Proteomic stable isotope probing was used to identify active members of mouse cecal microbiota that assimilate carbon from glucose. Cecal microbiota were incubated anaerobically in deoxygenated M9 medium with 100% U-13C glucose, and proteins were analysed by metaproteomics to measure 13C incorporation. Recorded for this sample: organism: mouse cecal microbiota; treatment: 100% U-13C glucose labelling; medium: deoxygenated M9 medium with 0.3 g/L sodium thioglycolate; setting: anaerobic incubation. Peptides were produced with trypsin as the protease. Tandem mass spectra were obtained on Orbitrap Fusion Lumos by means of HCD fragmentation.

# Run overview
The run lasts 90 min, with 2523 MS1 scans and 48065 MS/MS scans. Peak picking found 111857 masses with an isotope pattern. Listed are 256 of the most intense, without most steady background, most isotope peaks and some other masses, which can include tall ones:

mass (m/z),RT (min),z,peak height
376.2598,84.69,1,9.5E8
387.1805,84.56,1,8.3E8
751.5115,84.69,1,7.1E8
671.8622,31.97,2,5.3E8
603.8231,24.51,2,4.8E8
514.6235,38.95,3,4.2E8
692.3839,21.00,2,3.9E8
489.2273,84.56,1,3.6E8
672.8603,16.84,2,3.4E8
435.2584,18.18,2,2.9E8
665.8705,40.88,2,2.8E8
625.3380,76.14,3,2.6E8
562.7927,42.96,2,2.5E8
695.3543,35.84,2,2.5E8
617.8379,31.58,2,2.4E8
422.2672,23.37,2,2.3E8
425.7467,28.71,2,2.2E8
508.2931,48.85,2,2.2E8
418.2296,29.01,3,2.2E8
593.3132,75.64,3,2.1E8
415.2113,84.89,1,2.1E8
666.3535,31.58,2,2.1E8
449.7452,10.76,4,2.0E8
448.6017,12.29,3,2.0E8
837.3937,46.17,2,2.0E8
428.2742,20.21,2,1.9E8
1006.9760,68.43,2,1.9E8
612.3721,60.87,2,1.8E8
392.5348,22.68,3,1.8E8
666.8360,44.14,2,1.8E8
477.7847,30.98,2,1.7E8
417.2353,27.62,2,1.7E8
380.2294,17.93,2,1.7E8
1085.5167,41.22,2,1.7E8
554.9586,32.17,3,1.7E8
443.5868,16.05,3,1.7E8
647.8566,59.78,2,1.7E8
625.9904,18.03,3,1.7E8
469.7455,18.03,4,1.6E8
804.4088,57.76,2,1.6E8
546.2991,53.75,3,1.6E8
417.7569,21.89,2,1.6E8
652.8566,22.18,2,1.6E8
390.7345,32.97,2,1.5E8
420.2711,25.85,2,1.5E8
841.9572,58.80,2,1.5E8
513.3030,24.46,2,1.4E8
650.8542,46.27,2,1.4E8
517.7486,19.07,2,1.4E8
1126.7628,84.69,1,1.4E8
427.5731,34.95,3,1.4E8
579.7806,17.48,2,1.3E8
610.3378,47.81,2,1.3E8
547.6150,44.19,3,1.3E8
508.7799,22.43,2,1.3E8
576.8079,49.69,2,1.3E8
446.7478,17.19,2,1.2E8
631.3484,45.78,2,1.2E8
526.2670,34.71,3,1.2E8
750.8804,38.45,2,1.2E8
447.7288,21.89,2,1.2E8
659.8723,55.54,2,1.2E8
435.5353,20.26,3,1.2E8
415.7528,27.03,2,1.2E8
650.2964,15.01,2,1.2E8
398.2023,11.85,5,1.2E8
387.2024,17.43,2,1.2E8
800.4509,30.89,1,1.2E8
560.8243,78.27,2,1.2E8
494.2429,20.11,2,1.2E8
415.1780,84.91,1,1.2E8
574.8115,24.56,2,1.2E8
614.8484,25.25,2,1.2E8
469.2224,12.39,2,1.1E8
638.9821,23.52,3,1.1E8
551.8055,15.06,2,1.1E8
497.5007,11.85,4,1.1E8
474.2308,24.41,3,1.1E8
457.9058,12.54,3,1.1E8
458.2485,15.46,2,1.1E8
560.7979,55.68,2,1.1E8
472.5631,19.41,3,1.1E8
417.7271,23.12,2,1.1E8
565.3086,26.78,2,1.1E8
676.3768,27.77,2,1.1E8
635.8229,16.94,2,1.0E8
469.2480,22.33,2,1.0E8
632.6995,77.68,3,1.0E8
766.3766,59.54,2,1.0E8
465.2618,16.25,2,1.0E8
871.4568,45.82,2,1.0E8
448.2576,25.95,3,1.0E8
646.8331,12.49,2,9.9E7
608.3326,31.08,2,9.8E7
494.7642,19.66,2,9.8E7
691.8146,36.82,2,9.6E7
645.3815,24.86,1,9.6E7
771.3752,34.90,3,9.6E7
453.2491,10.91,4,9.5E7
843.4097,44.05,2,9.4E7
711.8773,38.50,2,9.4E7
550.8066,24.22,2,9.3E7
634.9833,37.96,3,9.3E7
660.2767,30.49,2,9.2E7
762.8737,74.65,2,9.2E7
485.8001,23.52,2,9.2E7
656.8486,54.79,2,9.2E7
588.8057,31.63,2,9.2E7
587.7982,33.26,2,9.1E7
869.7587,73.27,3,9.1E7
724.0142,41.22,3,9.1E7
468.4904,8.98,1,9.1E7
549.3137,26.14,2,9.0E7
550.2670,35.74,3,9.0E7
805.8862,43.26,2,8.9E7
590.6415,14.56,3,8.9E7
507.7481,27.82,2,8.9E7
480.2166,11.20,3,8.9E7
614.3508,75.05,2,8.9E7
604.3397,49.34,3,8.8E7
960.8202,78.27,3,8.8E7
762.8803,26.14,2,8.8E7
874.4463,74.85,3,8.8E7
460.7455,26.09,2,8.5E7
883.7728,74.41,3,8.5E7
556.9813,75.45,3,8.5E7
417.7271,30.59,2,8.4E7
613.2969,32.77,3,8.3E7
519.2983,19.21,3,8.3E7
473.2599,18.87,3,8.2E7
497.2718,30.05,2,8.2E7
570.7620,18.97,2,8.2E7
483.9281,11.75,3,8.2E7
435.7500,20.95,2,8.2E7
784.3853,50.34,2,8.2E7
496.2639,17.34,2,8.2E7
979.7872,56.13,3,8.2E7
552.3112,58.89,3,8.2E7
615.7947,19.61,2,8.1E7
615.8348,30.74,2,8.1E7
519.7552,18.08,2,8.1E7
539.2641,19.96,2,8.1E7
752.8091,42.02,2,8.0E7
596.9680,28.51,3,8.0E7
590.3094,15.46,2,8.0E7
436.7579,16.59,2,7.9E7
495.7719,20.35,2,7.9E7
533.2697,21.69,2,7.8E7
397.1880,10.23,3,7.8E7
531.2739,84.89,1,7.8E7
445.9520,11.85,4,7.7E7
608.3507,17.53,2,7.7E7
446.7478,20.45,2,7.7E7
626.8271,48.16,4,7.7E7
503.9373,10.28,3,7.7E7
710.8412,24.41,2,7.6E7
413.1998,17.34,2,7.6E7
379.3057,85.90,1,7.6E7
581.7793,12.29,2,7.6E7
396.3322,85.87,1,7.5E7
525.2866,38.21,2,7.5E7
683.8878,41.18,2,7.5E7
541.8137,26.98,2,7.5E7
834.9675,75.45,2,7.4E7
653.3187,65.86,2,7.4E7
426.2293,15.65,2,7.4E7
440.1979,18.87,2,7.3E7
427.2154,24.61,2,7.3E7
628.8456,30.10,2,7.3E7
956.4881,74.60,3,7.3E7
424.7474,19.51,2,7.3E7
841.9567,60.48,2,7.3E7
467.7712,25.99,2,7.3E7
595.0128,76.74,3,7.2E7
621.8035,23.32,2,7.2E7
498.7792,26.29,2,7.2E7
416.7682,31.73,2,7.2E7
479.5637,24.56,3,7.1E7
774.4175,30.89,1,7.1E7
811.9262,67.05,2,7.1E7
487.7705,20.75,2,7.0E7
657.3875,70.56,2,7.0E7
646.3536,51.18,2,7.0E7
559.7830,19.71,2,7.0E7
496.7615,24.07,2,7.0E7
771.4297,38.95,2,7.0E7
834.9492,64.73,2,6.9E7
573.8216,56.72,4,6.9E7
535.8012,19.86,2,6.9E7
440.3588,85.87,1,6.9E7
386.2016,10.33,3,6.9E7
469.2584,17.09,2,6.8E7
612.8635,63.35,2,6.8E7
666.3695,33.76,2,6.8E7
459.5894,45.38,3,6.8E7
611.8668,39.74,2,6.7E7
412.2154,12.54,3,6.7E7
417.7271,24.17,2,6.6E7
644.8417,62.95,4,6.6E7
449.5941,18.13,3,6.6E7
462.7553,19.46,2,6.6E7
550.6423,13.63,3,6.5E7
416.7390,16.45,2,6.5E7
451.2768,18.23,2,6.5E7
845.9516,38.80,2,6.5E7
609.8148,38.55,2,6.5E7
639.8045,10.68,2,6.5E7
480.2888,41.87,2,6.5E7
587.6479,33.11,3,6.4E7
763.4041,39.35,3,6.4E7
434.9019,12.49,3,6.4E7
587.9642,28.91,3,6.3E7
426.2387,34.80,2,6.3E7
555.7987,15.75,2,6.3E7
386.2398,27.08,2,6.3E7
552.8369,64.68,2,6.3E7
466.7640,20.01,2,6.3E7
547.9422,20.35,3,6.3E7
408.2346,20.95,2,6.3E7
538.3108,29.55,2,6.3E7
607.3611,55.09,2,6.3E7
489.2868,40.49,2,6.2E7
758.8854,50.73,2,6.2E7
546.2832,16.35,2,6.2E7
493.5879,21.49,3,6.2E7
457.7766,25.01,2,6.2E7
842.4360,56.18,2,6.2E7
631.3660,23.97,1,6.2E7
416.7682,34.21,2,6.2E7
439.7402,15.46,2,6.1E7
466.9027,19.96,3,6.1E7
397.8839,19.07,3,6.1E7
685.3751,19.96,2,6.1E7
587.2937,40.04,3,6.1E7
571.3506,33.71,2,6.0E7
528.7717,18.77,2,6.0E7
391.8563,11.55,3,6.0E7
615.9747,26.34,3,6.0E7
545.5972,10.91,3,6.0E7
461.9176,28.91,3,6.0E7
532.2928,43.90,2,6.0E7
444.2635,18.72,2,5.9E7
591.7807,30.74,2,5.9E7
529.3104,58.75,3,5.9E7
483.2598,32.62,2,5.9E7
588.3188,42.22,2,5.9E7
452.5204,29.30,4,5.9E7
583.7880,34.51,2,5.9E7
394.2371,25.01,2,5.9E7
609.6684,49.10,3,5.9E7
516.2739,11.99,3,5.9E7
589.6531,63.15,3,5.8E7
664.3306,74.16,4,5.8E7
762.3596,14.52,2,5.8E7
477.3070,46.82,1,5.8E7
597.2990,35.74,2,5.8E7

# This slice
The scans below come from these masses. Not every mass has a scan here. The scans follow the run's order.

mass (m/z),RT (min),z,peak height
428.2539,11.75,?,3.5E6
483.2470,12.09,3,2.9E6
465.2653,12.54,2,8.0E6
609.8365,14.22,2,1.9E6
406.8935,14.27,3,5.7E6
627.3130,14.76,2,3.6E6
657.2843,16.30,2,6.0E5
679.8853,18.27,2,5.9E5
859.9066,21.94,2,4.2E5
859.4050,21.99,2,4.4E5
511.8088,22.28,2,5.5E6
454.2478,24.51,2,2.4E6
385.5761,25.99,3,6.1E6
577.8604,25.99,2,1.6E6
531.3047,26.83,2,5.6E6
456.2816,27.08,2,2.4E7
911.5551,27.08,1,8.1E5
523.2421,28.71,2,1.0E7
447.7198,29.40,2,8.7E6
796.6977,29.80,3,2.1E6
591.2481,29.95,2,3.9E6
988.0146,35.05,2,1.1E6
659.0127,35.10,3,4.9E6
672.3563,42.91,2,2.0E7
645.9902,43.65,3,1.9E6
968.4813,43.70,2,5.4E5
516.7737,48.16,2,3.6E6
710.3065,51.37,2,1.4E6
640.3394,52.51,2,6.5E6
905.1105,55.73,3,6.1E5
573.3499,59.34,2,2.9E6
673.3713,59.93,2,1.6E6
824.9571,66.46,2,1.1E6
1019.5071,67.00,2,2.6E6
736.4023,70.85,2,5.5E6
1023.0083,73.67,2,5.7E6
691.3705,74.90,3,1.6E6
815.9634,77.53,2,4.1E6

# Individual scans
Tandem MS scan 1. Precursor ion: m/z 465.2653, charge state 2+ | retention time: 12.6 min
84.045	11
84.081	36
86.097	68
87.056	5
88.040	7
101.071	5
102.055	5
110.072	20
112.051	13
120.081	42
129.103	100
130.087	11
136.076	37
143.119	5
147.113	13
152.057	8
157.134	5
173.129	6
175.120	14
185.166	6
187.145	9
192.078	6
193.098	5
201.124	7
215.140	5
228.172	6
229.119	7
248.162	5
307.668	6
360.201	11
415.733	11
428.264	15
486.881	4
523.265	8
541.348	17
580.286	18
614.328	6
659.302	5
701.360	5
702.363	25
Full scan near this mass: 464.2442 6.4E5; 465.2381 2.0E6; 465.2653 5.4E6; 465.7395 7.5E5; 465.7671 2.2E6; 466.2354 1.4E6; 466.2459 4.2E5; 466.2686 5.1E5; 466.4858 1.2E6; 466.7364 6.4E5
Peak labels: nothing assigned
Sequences that fit: no confident match

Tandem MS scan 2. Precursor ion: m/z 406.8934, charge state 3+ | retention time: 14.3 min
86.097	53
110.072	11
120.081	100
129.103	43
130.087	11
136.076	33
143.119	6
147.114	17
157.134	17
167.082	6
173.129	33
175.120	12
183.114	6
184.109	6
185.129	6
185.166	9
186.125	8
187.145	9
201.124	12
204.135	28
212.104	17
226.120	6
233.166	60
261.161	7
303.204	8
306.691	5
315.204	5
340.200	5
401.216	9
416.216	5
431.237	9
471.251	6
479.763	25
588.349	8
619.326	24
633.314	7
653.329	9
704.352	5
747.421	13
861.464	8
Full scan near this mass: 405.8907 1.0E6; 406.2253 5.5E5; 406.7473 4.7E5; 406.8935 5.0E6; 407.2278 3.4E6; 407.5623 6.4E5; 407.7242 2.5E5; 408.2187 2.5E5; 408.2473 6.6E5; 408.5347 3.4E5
Peak labels: y1 +K (147.114), y2 +G (204.135), y3 +V (303.204), y7 (619.326), y8 +K (747.421), y9 +N (861.464), y9^2 (431.237), y10^2 +P (479.763), b2 +FL (261.161), y1-H2O (129.103), y1-NH3 (130.087), y2-H2O (186.125), y10-NH3^2 (471.251), b3-H2O (340.200), a2 (233.166), prec-NH3^3 (401.216), internal PN-CO (184.109), internal PN (212.104), imm. L/I (86.097), imm. F (120.081)
Sequences that fit:
#1 FLPNKGGAMVGK (confidence 99%)

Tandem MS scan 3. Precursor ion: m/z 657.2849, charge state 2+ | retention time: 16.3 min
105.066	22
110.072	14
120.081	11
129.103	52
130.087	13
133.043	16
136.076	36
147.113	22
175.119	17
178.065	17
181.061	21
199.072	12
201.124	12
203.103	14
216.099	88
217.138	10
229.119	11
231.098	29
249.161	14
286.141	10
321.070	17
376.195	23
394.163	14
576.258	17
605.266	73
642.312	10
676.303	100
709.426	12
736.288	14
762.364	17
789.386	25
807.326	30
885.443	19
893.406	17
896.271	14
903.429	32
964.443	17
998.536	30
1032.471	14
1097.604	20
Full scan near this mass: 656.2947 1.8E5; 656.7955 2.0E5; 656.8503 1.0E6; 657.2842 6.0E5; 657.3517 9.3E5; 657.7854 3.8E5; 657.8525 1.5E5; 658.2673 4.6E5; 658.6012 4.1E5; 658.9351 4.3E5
Peak labels: y1 +R (175.119), y5 (576.258), y6 +C(+57.02) (736.288), y7 +A (807.326), b2 +TE (231.098), b3 +Y (394.163), a2 (203.103), imm. C(cam) (133.043), imm. Y (136.076)
Sequences that fit:
#1 TEYIAC(+57.02)PSC(+57.02)GR (confidence 99%)

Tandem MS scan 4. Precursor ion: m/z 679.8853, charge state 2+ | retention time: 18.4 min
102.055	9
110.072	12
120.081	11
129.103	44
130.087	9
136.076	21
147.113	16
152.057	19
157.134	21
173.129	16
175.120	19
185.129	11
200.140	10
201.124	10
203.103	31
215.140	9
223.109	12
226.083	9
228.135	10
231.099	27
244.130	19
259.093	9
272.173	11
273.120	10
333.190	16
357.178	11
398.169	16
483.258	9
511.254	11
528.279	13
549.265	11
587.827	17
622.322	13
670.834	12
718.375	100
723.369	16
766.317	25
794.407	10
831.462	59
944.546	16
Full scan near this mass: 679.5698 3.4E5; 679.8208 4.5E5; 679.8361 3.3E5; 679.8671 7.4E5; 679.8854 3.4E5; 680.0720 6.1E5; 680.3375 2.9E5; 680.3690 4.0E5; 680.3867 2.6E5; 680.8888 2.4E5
Peak labels: y1 +R (175.120), y10^2 (587.827), b2 +AI (185.129), a2 (157.134), imm. E (102.055)
Sequences that fit:
#1 AITELSQKEIAR (confidence 90%)

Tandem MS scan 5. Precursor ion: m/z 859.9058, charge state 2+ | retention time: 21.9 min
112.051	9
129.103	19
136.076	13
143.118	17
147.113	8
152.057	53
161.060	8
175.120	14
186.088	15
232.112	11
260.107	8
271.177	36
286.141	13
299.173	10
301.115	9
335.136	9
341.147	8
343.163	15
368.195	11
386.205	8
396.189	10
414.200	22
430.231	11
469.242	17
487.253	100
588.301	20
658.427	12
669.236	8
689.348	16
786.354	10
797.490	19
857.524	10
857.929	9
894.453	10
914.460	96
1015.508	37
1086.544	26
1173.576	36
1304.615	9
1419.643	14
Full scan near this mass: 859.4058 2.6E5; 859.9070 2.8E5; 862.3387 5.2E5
Peak labels: y1 +K (147.113), y4 +PNE (487.253), y5 +T (588.301), y6 +T (689.348), y8 +PQ (914.460), y9 +T (1015.508), y10 +A (1086.544), y11 +S (1173.576), y12 +M (1304.615), y13 +D (1419.643), b3 +AGG (186.088), b4 +I (299.173), b5 +D (414.200), y1-H2O (129.103), y4-H2O (469.242), b5-H2O (396.189), b9-H2O (786.354), a4 (271.177), a5 (386.205), internal GID (286.141), internal PNE (341.147), internal GGID (343.163)
Sequences that fit:
#1 AGGIDMSATPQTTPNEK isolated at M+1 (confidence 99%)

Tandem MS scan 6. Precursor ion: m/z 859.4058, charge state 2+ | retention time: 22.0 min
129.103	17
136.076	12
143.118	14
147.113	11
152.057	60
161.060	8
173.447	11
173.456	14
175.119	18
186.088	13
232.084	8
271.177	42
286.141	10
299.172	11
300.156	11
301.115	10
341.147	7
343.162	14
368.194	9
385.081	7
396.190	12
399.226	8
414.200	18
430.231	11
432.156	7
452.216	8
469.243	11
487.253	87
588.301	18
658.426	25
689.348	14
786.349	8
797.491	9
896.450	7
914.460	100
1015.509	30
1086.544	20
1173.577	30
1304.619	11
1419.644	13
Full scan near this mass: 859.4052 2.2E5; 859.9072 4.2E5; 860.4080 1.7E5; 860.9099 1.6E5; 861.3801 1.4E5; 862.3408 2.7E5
Peak labels: y1 +K (147.113), y4 +PNE (487.253), y5 +T (588.301), y6 +T (689.348), y8 +PQ (914.460), y9 +T (1015.509), y10 +A (1086.544), y11 +S (1173.577), y12 +M (1304.619), y13 +D (1419.644), b3 +AGG (186.088), b4 +I (299.172), b5 +D (414.200), y1-H2O (129.103), y4-H2O (469.243), y8-H2O (896.450), b5-H2O (396.190), b9-H2O (786.349), a4 (271.177), internal GID (286.141), internal TTP (300.156), internal PNE (341.147), internal GGID (343.162)
Sequences that fit:
#1 AGGIDMSATPQTTPNEK (confidence 99%)

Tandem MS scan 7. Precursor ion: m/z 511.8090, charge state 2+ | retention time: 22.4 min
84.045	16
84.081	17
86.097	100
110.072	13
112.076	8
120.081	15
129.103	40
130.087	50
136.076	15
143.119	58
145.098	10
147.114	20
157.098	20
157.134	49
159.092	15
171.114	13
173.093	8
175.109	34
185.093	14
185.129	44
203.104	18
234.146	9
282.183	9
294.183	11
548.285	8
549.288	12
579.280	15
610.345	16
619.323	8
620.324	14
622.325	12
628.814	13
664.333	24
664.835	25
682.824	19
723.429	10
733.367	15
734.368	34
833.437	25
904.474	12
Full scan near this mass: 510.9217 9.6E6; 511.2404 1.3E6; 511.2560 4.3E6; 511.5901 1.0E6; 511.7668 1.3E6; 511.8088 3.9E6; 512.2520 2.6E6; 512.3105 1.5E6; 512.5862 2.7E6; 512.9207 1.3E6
Peak labels: y5 (610.345), y6 +L (723.429), b3-H2O (282.183), imm. Q-NH3 (84.045), imm. L/I (86.097), imm. H (110.072)
Sequences that fit:
#1 VSILGHLQR (confidence 50%)

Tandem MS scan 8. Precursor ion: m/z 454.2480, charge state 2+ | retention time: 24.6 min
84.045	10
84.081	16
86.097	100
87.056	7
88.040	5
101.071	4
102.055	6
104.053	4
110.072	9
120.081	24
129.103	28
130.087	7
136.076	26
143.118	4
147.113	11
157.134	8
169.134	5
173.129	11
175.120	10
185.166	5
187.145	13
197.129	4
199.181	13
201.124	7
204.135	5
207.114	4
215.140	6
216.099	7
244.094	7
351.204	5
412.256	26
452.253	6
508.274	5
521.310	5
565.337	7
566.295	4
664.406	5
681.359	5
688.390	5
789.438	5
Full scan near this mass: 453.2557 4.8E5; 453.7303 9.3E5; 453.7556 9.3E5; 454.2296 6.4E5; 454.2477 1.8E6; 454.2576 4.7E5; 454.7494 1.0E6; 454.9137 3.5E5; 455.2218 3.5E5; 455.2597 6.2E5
Peak labels: y1 +K (147.113), y2 +G (204.135), y3 +F (351.204), y4 +T (452.253), y5 +I (565.337), y6 +V (664.406), b2 +QD (244.094), y1-H2O (129.103), y1-NH3 (130.087), a1 (101.071), a2 (216.099), internal IT-CO (187.145), internal IT-H2O (197.129), internal IT (215.140), imm. Q-NH3 (84.045), imm. K-NH3 (84.081), imm. L/I (86.097), imm. D (88.040), imm. F (120.081)
Sequences that fit:
#1 QDVITFGK (confidence 65%)
#2 NDILTFGK (confidence 30%)
The evidence is split between these peptides.

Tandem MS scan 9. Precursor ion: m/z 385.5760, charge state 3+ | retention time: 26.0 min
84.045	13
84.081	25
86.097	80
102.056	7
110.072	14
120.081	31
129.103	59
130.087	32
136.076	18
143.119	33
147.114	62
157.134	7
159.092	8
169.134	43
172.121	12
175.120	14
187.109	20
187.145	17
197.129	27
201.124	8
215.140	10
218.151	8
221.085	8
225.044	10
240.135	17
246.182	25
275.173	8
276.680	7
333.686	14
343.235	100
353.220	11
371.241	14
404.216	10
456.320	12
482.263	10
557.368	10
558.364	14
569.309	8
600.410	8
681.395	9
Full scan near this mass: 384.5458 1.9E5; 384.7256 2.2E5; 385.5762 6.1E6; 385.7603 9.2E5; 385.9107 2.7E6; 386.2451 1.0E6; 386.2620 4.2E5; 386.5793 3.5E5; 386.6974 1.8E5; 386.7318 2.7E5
Peak labels: y1 +K (147.114), y2 +V (246.182), y3 +P (343.235), y3^2 (172.121), y4 +I (456.320), y5 +T (557.368), y1-H2O (129.103), y1-NH3 (130.087), b2-NH3 (240.135), b3-NH3 (353.220), b4-NH3 (482.263), b6-H2O (681.395), internal PV-CO (169.134), internal TI-CO (187.145), internal PV (197.129), internal VT (201.124), internal TI (215.140), imm. E-H2O (84.045), imm. K-NH3 (84.081), imm. L/I (86.097), imm. E (102.056)
Sequences that fit:
#1 QKIEVTIPVK (confidence 99%)

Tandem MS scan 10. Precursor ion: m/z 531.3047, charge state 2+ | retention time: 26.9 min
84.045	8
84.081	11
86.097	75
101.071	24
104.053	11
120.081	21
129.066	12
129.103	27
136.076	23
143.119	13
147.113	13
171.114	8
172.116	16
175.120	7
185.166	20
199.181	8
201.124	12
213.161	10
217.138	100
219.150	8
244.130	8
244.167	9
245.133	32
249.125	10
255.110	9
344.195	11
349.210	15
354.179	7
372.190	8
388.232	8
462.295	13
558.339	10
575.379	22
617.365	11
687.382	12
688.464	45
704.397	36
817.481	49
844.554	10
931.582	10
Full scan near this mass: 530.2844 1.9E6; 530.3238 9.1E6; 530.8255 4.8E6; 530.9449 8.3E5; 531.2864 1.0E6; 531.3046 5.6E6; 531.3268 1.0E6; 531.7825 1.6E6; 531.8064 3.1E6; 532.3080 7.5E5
Peak labels: y1 +K (147.113), y6 (617.365), y7 +S (704.397), y8 +I (817.481), b2 +MI (245.133), y1-H2O (129.103), y2-NH3 (201.124), a2 (217.138), imm. Q-NH3 (84.045), imm. K-NH3 (84.081), imm. L/I (86.097), imm. Q (101.071), imm. M (104.053)
Sequences that fit:
#1 MIISGTQLAK (confidence 85%)

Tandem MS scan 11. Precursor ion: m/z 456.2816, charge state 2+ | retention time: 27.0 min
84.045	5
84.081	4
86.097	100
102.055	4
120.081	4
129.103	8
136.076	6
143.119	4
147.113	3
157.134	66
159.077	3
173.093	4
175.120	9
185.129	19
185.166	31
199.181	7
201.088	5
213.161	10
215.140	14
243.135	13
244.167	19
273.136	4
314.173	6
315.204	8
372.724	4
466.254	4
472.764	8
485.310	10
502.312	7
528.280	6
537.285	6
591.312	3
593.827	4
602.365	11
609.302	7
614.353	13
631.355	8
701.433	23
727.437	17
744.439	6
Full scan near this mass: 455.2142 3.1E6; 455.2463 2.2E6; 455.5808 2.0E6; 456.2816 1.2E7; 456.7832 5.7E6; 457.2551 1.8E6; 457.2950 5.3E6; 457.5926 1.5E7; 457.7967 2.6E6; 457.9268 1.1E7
Peak labels: y1 +K (147.113), y2 +P (244.167), y3 +A (315.204), y5 +AV (485.310), y6 +E (614.353), y7 +L (727.437), b2 +AL (185.129), y1-H2O (129.103), a2 (157.134), internal EA-CO (173.093), internal EA (201.088), internal LE-CO (215.140), internal LE (243.135), internal LEA (314.173), imm. E-H2O (84.045), imm. K-NH3 (84.081), imm. L/I (86.097), imm. E (102.055)
Sequences that fit:
#1 ALLEAVAPK (confidence 99%)

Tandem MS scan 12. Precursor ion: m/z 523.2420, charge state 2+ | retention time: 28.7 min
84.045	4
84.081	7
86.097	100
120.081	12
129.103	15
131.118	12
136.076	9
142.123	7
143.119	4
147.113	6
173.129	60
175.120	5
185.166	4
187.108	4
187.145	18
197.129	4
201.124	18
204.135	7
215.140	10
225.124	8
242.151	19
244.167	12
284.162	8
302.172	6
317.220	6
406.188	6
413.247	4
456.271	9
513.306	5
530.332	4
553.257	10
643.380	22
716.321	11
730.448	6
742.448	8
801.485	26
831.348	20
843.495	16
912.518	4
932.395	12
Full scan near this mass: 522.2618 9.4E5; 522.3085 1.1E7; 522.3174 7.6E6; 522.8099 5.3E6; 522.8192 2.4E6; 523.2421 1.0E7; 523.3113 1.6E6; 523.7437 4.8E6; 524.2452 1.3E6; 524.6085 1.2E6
Peak labels: y1 +R (175.120), y3 +AC(+57.02) (406.188), y4 +F (553.257), y5 +Y (716.321), y6 +D (831.348), y7 +T (932.395), b2 +IT (215.140), b2-H2O (197.129), a2 (187.145), a3 (302.172), imm. L/I (86.097), imm. F (120.081), imm. Y (136.076)
Sequences that fit:
#1 ITDYFAC(+57.02)R (confidence 99%)
Probably co-isolated: IQASINVIGK [z=2] - y1 (147.113), y2 (204.135), b2 (242.151), y3 (317.220), b5 (513.306), y5 (530.332), y7 (730.448), y8 (801.485)

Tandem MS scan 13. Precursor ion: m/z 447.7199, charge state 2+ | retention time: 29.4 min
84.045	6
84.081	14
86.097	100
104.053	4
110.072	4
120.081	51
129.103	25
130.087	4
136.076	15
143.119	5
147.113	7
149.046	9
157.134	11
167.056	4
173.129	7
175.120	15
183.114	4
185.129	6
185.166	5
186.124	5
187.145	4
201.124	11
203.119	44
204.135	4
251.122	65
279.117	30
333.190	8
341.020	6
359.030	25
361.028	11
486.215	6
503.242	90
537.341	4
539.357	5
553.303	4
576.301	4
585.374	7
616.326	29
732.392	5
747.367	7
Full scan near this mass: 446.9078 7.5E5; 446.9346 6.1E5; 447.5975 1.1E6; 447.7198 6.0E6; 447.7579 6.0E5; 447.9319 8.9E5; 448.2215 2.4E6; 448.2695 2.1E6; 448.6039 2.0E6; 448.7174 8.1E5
Peak labels: y1 +R (175.120), y4 +PC(+57.02)A (503.242), y5 +I (616.326), y6 +M (747.367), b2 +FM (279.117), y4-NH3 (486.215), a2 (251.122), imm. L/I (86.097), imm. M (104.053), imm. F (120.081)
Sequences that fit:
#1 FMIPC(+57.02)AR (confidence 95%)

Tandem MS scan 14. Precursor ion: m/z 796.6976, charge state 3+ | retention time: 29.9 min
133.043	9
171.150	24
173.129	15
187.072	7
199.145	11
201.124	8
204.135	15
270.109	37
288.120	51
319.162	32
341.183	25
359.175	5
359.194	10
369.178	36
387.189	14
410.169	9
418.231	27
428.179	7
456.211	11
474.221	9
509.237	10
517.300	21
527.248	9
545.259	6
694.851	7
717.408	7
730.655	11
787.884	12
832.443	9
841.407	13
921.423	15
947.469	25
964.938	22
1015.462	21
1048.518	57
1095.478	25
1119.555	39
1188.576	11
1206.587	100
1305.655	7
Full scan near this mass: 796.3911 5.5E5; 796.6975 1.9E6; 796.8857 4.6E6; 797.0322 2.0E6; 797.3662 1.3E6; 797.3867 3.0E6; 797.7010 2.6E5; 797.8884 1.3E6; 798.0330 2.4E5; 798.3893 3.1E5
Peak labels: y16^2 (841.407), y17^2 +C(+57.02) (921.423), y18^2 +S (964.938), y19^2 +T (1015.462), y20^2 +C(+57.02) (1095.478), y20^3 (730.655), b2 +VV (199.145), b3 +C(+57.02) (359.175), a2 (171.150), imm. C(cam) (133.043)
Sequences that fit:
#1 VVC(+57.02)TSC(+57.02)GAEFESGSTVKGDELR (confidence 90%)

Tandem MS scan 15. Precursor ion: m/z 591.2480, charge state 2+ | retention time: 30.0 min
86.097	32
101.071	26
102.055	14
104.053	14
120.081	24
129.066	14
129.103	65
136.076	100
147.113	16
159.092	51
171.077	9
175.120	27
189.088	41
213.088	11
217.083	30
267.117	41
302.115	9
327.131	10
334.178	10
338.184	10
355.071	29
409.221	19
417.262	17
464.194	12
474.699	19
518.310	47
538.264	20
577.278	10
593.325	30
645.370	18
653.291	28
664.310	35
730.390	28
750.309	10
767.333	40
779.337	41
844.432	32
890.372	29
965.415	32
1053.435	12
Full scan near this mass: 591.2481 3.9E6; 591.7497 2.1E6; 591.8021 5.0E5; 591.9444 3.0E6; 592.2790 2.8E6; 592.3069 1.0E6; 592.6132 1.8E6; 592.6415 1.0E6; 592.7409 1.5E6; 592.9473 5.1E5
Peak labels: y1 +R (175.120), y3 +C(+57.02)E (464.194), y4 +L (577.278), y5 +S (664.310), y6 +D (779.337), y7 +W (965.415), b2 +SE (217.083), y7-NH3^2 (474.699), a2 (189.088), imm. L/I (86.097), imm. E (102.055), imm. W (159.092)
Sequences that fit:
#1 SEWDSLC(+57.02)ER (confidence 99%)
Probably co-isolated: RFLTPDNYNDEAYR [z=3] - y2 (338.184), y3 (409.221), b3 (417.262), b4 (518.310), y4 (538.264), y5 (653.291), b6 (730.390), y6 (767.333), b7 (844.432)

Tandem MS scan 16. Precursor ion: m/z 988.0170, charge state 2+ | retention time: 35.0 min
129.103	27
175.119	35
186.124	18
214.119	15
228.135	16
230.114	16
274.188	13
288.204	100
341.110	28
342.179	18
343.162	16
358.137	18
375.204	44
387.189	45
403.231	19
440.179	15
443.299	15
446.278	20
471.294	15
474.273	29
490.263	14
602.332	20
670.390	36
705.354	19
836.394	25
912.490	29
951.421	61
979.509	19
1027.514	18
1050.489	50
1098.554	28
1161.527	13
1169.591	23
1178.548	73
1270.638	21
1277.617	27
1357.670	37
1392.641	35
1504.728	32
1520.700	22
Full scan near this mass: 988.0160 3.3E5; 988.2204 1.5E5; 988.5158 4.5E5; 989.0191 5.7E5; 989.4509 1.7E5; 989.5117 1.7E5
Peak labels: y1 +R (175.119), y2 +I (288.204), y3 +D (403.231), y6 +PAV (670.390), y8 +NQ (912.490), y9 +D (1027.514), y10 +A (1098.554), y11 +A (1169.591), y12 +T (1270.638), y13 +S (1357.670), y14 +F (1504.728), b4 (471.294), a4 (443.299), prec-NH3^2 (979.509), internal DNQ (358.137), internal TQIF (490.263)
Sequences that fit:
#1 KTQIFSTAADNQPAVDIR (confidence 99%)

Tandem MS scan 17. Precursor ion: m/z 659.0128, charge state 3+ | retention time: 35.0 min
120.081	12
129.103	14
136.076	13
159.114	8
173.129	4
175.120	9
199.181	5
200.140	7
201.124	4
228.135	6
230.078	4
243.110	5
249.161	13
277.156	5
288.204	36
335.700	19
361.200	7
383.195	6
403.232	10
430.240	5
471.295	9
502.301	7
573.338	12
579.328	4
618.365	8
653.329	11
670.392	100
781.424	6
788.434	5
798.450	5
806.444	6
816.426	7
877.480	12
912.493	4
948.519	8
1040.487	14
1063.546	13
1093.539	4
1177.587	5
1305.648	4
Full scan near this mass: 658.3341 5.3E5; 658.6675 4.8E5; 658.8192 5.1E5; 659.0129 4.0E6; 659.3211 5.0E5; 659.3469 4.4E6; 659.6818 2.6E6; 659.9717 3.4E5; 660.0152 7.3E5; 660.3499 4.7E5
The same neutral mass as scan 16, in a different charge state and at about the same time. The peaks in common include that scan's b4, y1, y2, y3, y6 and y8.
Peak labels: y1 +R (175.120), y2 +I (288.204), y3 +D (403.232), y4 +V (502.301), y5 +A (573.338), y6 +P (670.392), y6^2 (335.700), y7 +Q (798.450), y8 +N (912.493), b4 (471.295), b5 +F (618.365), b7 +ST (806.444), b8 +A (877.480), b9 +A (948.519), b10 +D (1063.546), b11 +N (1177.587), b12 +Q (1305.648), b12^2 (653.329), y7-NH3 (781.424), b7-H2O (788.434), b8-H2O^2 (430.240), internal DN (230.078), internal NQ (243.110), internal PAVD (383.195), imm. F (120.081)
Sequences that fit:
#1 KTQIFSTAADNQPAVDIR (confidence 99%)

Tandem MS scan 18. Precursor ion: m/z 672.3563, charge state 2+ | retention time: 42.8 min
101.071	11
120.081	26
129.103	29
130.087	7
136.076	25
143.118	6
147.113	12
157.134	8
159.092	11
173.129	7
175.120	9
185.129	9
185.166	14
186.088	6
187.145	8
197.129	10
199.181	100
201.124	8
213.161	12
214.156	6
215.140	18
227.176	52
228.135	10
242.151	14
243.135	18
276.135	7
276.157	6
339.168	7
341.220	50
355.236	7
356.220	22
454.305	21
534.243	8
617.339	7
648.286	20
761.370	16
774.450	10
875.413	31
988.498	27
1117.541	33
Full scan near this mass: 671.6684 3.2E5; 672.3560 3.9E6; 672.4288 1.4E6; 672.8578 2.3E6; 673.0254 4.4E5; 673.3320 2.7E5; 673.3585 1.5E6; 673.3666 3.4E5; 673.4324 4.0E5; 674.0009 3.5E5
Peak labels: y1 +K (147.113), y2 +E (276.157), y4 +EE (534.243), y5 +N (648.286), y6 +L (761.370), y7 +N (875.413), y8 +L (988.498), y9 +E (1117.541), b2 +IL (227.176), b3 +E (356.220), y1-H2O (129.103), y1-NH3 (130.087), a2 (199.181), internal LE-CO (215.140), internal LN (228.135), internal LE (243.135), internal LNL (341.220)
Sequences that fit:
#1 ILELNLNEEEK (confidence 99%)

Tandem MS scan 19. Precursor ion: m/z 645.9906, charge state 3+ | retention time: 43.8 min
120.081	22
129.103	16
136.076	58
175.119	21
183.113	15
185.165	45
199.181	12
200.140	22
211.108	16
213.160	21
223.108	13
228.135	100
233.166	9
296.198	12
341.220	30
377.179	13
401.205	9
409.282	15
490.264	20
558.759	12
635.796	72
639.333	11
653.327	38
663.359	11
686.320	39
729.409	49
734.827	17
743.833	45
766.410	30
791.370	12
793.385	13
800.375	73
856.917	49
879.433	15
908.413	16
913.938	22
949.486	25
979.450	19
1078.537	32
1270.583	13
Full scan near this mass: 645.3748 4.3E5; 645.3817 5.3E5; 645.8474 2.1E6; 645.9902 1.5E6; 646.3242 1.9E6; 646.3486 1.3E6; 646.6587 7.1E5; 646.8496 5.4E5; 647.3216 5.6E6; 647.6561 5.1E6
Peak labels: y1 +R (175.119), y3 +SD (377.179), y4 +I (490.264), y5 +Y (653.327), y6 +L (766.410), b6 (663.359), b8 +TD (879.433), imm. Y (136.076)
Sequences that fit:
#1 LHNQGITDYQLYISDR (confidence 90%)

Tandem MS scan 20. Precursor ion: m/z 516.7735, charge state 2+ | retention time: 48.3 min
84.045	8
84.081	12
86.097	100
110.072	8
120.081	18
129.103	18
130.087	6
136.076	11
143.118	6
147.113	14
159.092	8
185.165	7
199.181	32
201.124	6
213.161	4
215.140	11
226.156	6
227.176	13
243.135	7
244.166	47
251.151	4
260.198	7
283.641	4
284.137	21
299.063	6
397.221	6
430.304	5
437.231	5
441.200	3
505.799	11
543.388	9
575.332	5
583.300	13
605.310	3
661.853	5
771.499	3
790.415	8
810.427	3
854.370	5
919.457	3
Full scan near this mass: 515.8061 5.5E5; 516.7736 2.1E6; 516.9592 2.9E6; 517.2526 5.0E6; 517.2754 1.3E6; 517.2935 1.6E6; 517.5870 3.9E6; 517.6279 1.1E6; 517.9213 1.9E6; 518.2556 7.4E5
Peak labels: y1 +K (147.113), y2 +L (260.198), y6 (790.415), y7 +E (919.457), b2 +IE (243.135), y1-H2O (129.103), y1-NH3 (130.087), a2 (215.140), imm. E-H2O (84.045), imm. K-NH3 (84.081), imm. L/I (86.097), imm. F (120.081), imm. Y (136.076)
Sequences that fit:
#1 IEYFGYLK (confidence 65%)

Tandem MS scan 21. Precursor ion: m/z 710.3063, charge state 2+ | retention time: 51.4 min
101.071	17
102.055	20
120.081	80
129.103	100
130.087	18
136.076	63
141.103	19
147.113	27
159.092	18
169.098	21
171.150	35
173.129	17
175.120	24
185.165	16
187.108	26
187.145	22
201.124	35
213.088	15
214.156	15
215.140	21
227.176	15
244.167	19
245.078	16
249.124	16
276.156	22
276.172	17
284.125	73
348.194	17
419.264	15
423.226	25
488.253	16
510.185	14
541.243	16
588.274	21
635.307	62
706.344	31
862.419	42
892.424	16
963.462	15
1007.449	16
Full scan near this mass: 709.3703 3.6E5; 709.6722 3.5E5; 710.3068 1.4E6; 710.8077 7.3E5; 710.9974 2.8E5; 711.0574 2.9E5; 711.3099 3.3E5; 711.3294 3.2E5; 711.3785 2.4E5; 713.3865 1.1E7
Peak labels: y2 +KE (276.156), y3 +F (423.226), y5 +PD (635.307), y6 +A (706.344), y7 +W (892.424), y8 +D (1007.449), y10^2 +PA (588.274), b2 +ED (245.078), b5-H2O (510.185), a1 (102.055), internal DPA (284.125), internal PDFK (488.253), internal PADWA (541.243), imm. F (120.081), imm. W (159.092)
Sequences that fit:
#1 EDPADWAPDFKE (confidence 99%)

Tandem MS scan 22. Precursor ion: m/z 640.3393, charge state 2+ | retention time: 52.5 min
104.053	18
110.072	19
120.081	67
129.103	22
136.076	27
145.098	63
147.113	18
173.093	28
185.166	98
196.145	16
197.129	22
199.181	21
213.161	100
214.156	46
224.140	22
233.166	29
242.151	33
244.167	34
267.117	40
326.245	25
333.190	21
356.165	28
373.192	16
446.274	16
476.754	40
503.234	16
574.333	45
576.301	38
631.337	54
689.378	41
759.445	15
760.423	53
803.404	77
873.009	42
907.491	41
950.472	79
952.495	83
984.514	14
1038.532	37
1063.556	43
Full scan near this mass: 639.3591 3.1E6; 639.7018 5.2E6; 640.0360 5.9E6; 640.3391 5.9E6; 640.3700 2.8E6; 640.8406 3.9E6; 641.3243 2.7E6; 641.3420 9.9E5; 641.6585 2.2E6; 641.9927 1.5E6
Peak labels: y1 +K (147.113), y5 (576.301), y7 +AI (760.423), y8 +F (907.491), y9 +M (1038.532), b2 +QL (242.151), b3 +M (373.192), y1-H2O (129.103), b2-H2O (224.140), b3-NH3 (356.165), b4-NH3 (503.234), a2 (214.156), prec-H2O^2 (631.337), imm. M (104.053), imm. F (120.081)
Sequences that fit:
#1 QLMFAITDNVK (confidence 99%)

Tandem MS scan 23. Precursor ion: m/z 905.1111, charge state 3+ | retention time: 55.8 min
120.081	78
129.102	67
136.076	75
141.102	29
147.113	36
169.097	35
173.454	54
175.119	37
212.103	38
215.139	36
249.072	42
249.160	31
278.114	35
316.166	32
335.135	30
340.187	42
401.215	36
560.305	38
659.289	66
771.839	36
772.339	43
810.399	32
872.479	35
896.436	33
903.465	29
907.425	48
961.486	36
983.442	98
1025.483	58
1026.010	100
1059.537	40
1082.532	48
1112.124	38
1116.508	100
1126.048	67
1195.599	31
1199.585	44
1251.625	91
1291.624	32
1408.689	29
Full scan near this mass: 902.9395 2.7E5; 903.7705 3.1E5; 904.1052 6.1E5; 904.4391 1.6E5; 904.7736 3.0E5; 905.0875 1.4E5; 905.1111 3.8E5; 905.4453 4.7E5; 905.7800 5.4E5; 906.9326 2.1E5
Peak labels: y1 +K (147.113), y5 (560.305), y21^2 (1082.532), y22^2 +S (1126.048), y23^2 +F (1199.585), b2 +AP (169.097), b3 +F (316.166), y1-H2O (129.102), a2 (141.102), imm. F (120.081)
Sequences that fit:
#1 APFFSGGAFLNSTNSNAINKDAVNEK (confidence 60%)

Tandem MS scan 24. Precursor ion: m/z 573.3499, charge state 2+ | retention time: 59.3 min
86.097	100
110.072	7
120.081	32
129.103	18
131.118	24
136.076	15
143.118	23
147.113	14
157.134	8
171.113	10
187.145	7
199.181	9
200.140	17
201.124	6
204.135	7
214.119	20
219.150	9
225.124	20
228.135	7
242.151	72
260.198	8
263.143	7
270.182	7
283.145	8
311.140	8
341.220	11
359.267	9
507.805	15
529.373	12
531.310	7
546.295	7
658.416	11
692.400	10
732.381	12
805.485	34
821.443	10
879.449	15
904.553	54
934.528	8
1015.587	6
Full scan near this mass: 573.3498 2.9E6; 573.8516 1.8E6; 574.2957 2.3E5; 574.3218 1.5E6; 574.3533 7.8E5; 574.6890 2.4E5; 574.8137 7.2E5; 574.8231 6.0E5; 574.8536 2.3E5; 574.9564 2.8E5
Peak labels: y1 +K (147.113), y2 +L (260.198), y3 +V (359.267), y5 +GI (529.373), y6 +E (658.416), y7 +F (805.485), y8 +V (904.553), b2 +IQ (242.151), b3 +V (341.220), y1-H2O (129.103), y9-NH3 (1015.587), y9-H2O^2 (507.805), b2-NH3 (225.124), internal GI-CO (143.118), internal GI (171.113), internal QV-CO (200.140), internal QV (228.135), internal GIV (270.182), imm. L/I (86.097), imm. F (120.081)
Sequences that fit:
#1 IQVFEGIVLK (confidence 99%)

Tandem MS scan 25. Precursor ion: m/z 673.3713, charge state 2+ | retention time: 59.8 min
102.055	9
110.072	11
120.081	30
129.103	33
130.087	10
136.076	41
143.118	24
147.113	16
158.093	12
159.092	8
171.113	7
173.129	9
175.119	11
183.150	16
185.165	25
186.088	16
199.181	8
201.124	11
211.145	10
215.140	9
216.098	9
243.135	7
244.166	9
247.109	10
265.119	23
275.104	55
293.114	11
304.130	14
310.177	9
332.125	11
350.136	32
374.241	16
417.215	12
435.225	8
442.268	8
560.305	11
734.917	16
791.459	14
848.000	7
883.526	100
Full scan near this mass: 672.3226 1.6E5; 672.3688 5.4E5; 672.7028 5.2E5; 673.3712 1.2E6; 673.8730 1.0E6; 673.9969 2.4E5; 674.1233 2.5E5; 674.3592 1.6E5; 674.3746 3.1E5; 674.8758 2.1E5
Peak labels: y1 +K (147.113), y4 +GGI (374.241), y6 +AD (560.305), y9 +PII (883.526), y9^2 (442.268), b2 +EY (293.114), b3 +G (350.136), y1-H2O (129.103), y1-NH3 (130.087), b2-H2O (275.104), b3-H2O (332.125), a1 (102.055), a2 (265.119), internal GI-CO (143.118), internal GI (171.113), internal IP-CO (183.150), internal IP (211.145), imm. Y (136.076)
Sequences that fit:
#1 EYGIPIIADGGIK (confidence 99%)

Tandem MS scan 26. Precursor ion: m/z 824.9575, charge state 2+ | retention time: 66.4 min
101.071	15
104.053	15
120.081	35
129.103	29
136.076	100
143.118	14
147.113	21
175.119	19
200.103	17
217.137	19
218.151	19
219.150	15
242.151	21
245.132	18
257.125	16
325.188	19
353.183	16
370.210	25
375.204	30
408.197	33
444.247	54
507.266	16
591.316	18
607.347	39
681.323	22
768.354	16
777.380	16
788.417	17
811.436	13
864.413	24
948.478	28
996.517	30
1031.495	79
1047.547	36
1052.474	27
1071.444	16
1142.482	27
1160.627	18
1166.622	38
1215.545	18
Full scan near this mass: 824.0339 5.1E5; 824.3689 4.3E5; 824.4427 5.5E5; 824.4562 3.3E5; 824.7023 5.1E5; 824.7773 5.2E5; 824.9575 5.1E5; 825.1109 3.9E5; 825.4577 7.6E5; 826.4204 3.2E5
Peak labels: y1 +K (147.113), y5 (607.347), y7 +GF (811.436), y10 +GGA (996.517), y12 +GL (1166.622), b2 +QA (200.103), b3 +G (257.125), b4 +L (370.210), y1-H2O (129.103), b4-NH3 (353.183), a1 (101.071), internal AGL (242.151), imm. F (120.081), imm. Y (136.076)
Sequences that fit:
#1 QAGLIGLGGAGFPTYVK (confidence 99%)

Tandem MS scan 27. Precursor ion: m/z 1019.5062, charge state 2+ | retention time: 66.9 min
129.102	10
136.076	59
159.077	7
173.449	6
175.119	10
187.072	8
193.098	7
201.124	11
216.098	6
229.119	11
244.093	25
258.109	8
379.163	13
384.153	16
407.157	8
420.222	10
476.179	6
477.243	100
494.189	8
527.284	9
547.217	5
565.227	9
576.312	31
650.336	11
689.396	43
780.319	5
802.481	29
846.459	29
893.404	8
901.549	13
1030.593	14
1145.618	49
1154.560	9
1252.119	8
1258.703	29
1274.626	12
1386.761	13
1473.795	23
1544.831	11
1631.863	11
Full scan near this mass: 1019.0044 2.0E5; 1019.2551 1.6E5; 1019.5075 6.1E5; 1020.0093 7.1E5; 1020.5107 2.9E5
Peak labels: y1 +R (175.119), y4 +GST (420.222), y5 +G (477.243), y6 +V (576.312), y7 +L (689.396), y8 +I (802.481), y9 +V (901.549), y10 +E (1030.593), y11 +D (1145.618), y12 +I (1258.703), y13 +Q (1386.761), y14 +S (1473.795), y15 +A (1544.831), y16 +S (1631.863), b2 +DA (187.072), b3 +G (244.093), b4 +Y (407.157), b5 +S (494.189), b6 +A (565.227), b8 +SQ (780.319), b9 +I (893.404), b5-H2O (476.179), b6-H2O (547.217), a2 (159.077), a3 (216.098), a4 (379.163), imm. Y (136.076)
Sequences that fit:
#1 DAGYSASQIDEVILVGGSTR (confidence 99%)
Probably co-isolated: DLLNAWSQKPDGIADHTVGSSNLTYIGADGQPVSTSVEK [z=4] - b2 (229.119), b5 (527.284), y6 (650.336), y8 (846.459), y13 (1274.626)

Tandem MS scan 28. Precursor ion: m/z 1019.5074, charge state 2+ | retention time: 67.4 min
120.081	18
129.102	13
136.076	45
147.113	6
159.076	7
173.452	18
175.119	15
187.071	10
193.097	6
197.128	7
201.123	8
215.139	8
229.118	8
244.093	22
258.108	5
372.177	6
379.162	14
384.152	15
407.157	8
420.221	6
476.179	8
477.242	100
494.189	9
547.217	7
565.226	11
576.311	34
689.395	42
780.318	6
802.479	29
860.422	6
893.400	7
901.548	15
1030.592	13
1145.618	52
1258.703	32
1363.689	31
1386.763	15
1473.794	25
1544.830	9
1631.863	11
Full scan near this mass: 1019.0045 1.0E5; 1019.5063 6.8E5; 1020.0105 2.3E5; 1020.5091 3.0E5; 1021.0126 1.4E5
Same precursor as scan 27 and at about the same time. The peaks in common include scan 27's y9, y10, y11, y12, y13, y14, y15 and y16.
Peak labels: y1 +R (175.119), y4 +GST (420.221), y5 +G (477.242), y6 +V (576.311), y7 +L (689.395), y8 +I (802.479), y9 +V (901.548), y10 +E (1030.592), y11 +D (1145.618), y12 +I (1258.703), y13 +Q (1386.763), y14 +S (1473.794), y15 +A (1544.830), y16 +S (1631.863), b2 +DA (187.071), b3 +G (244.093), b4 +Y (407.157), b5 +S (494.189), b6 +A (565.226), b8 +SQ (780.318), b9 +I (893.400), b5-H2O (476.179), b6-H2O (547.217), a2 (159.076), a4 (379.162), internal ID-CO (201.123), internal ID (229.118), imm. Y (136.076)
Sequences that fit:
#1 DAGYSASQIDEVILVGGSTR (confidence 99%)

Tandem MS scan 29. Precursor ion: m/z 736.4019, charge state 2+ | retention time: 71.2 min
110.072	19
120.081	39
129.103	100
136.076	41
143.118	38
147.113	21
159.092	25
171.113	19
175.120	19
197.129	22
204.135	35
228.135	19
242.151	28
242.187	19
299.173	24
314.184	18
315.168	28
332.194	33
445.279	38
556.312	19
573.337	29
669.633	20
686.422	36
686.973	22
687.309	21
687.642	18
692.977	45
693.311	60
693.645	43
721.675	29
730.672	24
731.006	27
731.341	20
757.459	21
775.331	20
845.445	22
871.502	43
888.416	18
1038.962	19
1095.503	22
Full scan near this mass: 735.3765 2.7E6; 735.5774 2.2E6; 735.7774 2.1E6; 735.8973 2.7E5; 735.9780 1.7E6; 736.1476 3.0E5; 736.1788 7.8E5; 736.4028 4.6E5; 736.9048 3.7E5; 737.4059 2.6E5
Peak labels: y1 +R (175.120), y7 (845.445), b2 +AV (171.113), a2 (143.118)
Sequences that fit:
#1 AVITEILEIDAER (confidence 25%)
Probably co-isolated: LKEEC(+57.02)DIPVMHDDQHGTAIISGAGLLNALQIQGK [z=5] - y1 (147.113), y2 (204.135), b2 (242.187), y3 (332.194), y4 (445.279), y5 (573.337), y6 (686.422), y7 (757.459), b6 (775.331), y8 (871.502), b7 (888.416)

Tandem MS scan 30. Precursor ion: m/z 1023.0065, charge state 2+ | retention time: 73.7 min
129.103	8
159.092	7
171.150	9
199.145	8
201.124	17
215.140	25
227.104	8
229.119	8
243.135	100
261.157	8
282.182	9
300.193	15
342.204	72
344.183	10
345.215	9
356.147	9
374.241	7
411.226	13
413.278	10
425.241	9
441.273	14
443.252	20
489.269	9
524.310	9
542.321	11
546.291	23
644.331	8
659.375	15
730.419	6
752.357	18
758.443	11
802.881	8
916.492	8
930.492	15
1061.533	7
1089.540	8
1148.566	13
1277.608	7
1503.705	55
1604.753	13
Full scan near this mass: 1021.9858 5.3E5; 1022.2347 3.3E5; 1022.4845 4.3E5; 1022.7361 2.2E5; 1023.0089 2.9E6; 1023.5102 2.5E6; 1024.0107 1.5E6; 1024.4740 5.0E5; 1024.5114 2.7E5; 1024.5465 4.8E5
Peak labels: y2 +NK (261.157), y3 +L (374.241), y4 +D (489.269), y5 +G (546.291), y6 +I (659.375), y7 +V (758.443), y9 +GD (930.492), y10 +M (1061.533), y11 +S (1148.566), y12 +E (1277.608), y14 +PE (1503.705), y14^2 (752.357), y15 +T (1604.753), y15^2 (802.881), b2 +LE (243.135), b3 +V (342.204), b4 +V (441.273), b5 +T (542.321), y1-H2O (129.103), b5-H2O (524.310), a2 (215.140), a4 (413.278), internal VV-CO (171.150), internal VV (199.145), internal VT (201.124), internal PE (227.104), internal EV (229.119), internal VVT-H2O (282.182), internal VVT (300.193), internal PEE (356.147)
Sequences that fit:
#1 LEVVTPEESMGDVIGDLNK (confidence 50%)
#2 IEVVTPEESMGDVIGDLNK (confidence 50%)
Leucine and isoleucine cannot be told apart here.

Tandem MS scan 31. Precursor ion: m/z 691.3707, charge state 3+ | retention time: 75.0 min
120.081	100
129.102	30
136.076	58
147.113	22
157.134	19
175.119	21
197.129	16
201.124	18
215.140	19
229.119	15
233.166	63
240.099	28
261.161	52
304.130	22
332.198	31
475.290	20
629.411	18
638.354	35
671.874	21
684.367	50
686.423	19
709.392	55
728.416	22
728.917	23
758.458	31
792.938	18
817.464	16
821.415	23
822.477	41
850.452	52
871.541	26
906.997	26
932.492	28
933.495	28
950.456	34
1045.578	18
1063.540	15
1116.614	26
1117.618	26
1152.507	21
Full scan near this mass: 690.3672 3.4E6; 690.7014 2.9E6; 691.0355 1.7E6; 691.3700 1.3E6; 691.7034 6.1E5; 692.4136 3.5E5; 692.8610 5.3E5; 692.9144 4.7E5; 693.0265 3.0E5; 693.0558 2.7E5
Peak labels: y1 +R (175.119), y5 (629.411), y6 +E (758.458), y7 +L (871.541), y11^2 (671.874), y12^2 +L (728.416), y13^2 +E (792.938), y14^2 +D (850.452), y15^2 +I (906.997), b2-NH3 (240.099), prec-H2O^3 (684.367), y12^2 13C (728.917)
Sequences that fit:
#1 QQIDELDNELLEVLNKR isolated at M+3 (confidence 99%)

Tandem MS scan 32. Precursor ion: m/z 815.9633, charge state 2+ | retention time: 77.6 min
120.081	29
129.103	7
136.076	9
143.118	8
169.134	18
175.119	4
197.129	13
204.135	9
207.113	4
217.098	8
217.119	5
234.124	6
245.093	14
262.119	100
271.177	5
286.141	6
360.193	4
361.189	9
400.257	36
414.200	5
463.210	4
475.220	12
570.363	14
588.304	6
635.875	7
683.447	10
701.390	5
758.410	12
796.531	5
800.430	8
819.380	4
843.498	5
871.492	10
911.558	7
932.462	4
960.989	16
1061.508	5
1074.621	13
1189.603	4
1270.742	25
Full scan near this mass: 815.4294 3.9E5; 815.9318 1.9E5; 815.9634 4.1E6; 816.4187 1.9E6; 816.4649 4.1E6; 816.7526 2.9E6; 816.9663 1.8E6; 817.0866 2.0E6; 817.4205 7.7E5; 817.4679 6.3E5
Peak labels: y2 +GK (204.135), y4 +PV (400.257), y6 +GL (570.363), y7 +L (683.447), y8 +I (796.531), y9 +D (911.558), y10 +Y (1074.621), y12 +PV (1270.742), y12^2 (635.875), b2 +FN (262.119), b3 +V (361.189), y1-H2O (129.103), b2-NH3 (245.093), a2 (234.124), internal VP-CO (169.134), internal VP (197.129), internal PVY (360.193), internal PVYD (475.220), internal PVYDI (588.304), internal PVYDIL (701.390), imm. F (120.081), imm. Y (136.076)
Sequences that fit:
#1 FNVPVYDILGLPVGK (confidence 99%)

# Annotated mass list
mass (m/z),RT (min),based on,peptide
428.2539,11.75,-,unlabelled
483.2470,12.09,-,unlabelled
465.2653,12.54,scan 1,unlabelled
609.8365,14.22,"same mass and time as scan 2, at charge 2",FLPNKGGAMVGK
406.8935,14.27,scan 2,FLPNKGGAMVGK
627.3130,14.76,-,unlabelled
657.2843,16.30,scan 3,TEYIAC(+57.02)PSC(+57.02)GR
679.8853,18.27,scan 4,AITELSQKEIAR
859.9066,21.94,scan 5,AGGIDMSATPQTTPNEK isolated at M+1
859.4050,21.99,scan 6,AGGIDMSATPQTTPNEK
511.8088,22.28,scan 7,VSILGHLQR (uncertain)
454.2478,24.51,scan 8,QDVITFGK (uncertain)
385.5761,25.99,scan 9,QKIEVTIPVK
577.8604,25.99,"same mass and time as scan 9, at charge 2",QKIEVTIPVK
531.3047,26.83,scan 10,MIISGTQLAK
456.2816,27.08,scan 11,ALLEAVAPK
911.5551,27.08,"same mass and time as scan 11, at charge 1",ALLEAVAPK
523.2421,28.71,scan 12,ITDYFAC(+57.02)R
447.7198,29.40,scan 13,FMIPC(+57.02)AR
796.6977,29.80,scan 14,VVC(+57.02)TSC(+57.02)GAEFESGSTVKGDELR
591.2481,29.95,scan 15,SEWDSLC(+57.02)ER
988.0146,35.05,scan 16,KTQIFSTAADNQPAVDIR
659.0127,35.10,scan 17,KTQIFSTAADNQPAVDIR
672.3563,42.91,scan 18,ILELNLNEEEK
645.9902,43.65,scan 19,LHNQGITDYQLYISDR
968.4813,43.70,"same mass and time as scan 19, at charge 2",LHNQGITDYQLYISDR
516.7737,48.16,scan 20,IEYFGYLK (uncertain)
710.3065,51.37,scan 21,EDPADWAPDFKE
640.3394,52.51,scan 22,QLMFAITDNVK
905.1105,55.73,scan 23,APFFSGGAFLNSTNSNAINKDAVNEK (uncertain)
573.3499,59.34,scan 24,IQVFEGIVLK
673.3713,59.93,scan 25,EYGIPIIADGGIK
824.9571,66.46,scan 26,QAGLIGLGGAGFPTYVK
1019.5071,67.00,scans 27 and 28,DAGYSASQIDEVILVGGSTR
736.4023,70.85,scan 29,AVITEILEIDAER (only a guess)
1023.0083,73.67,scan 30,LEVVTPEESMGDVIGDLNK (I or L uncertain)
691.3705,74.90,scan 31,QQIDELDNELLEVLNKR isolated at M+3
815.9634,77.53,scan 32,FNVPVYDILGLPVGK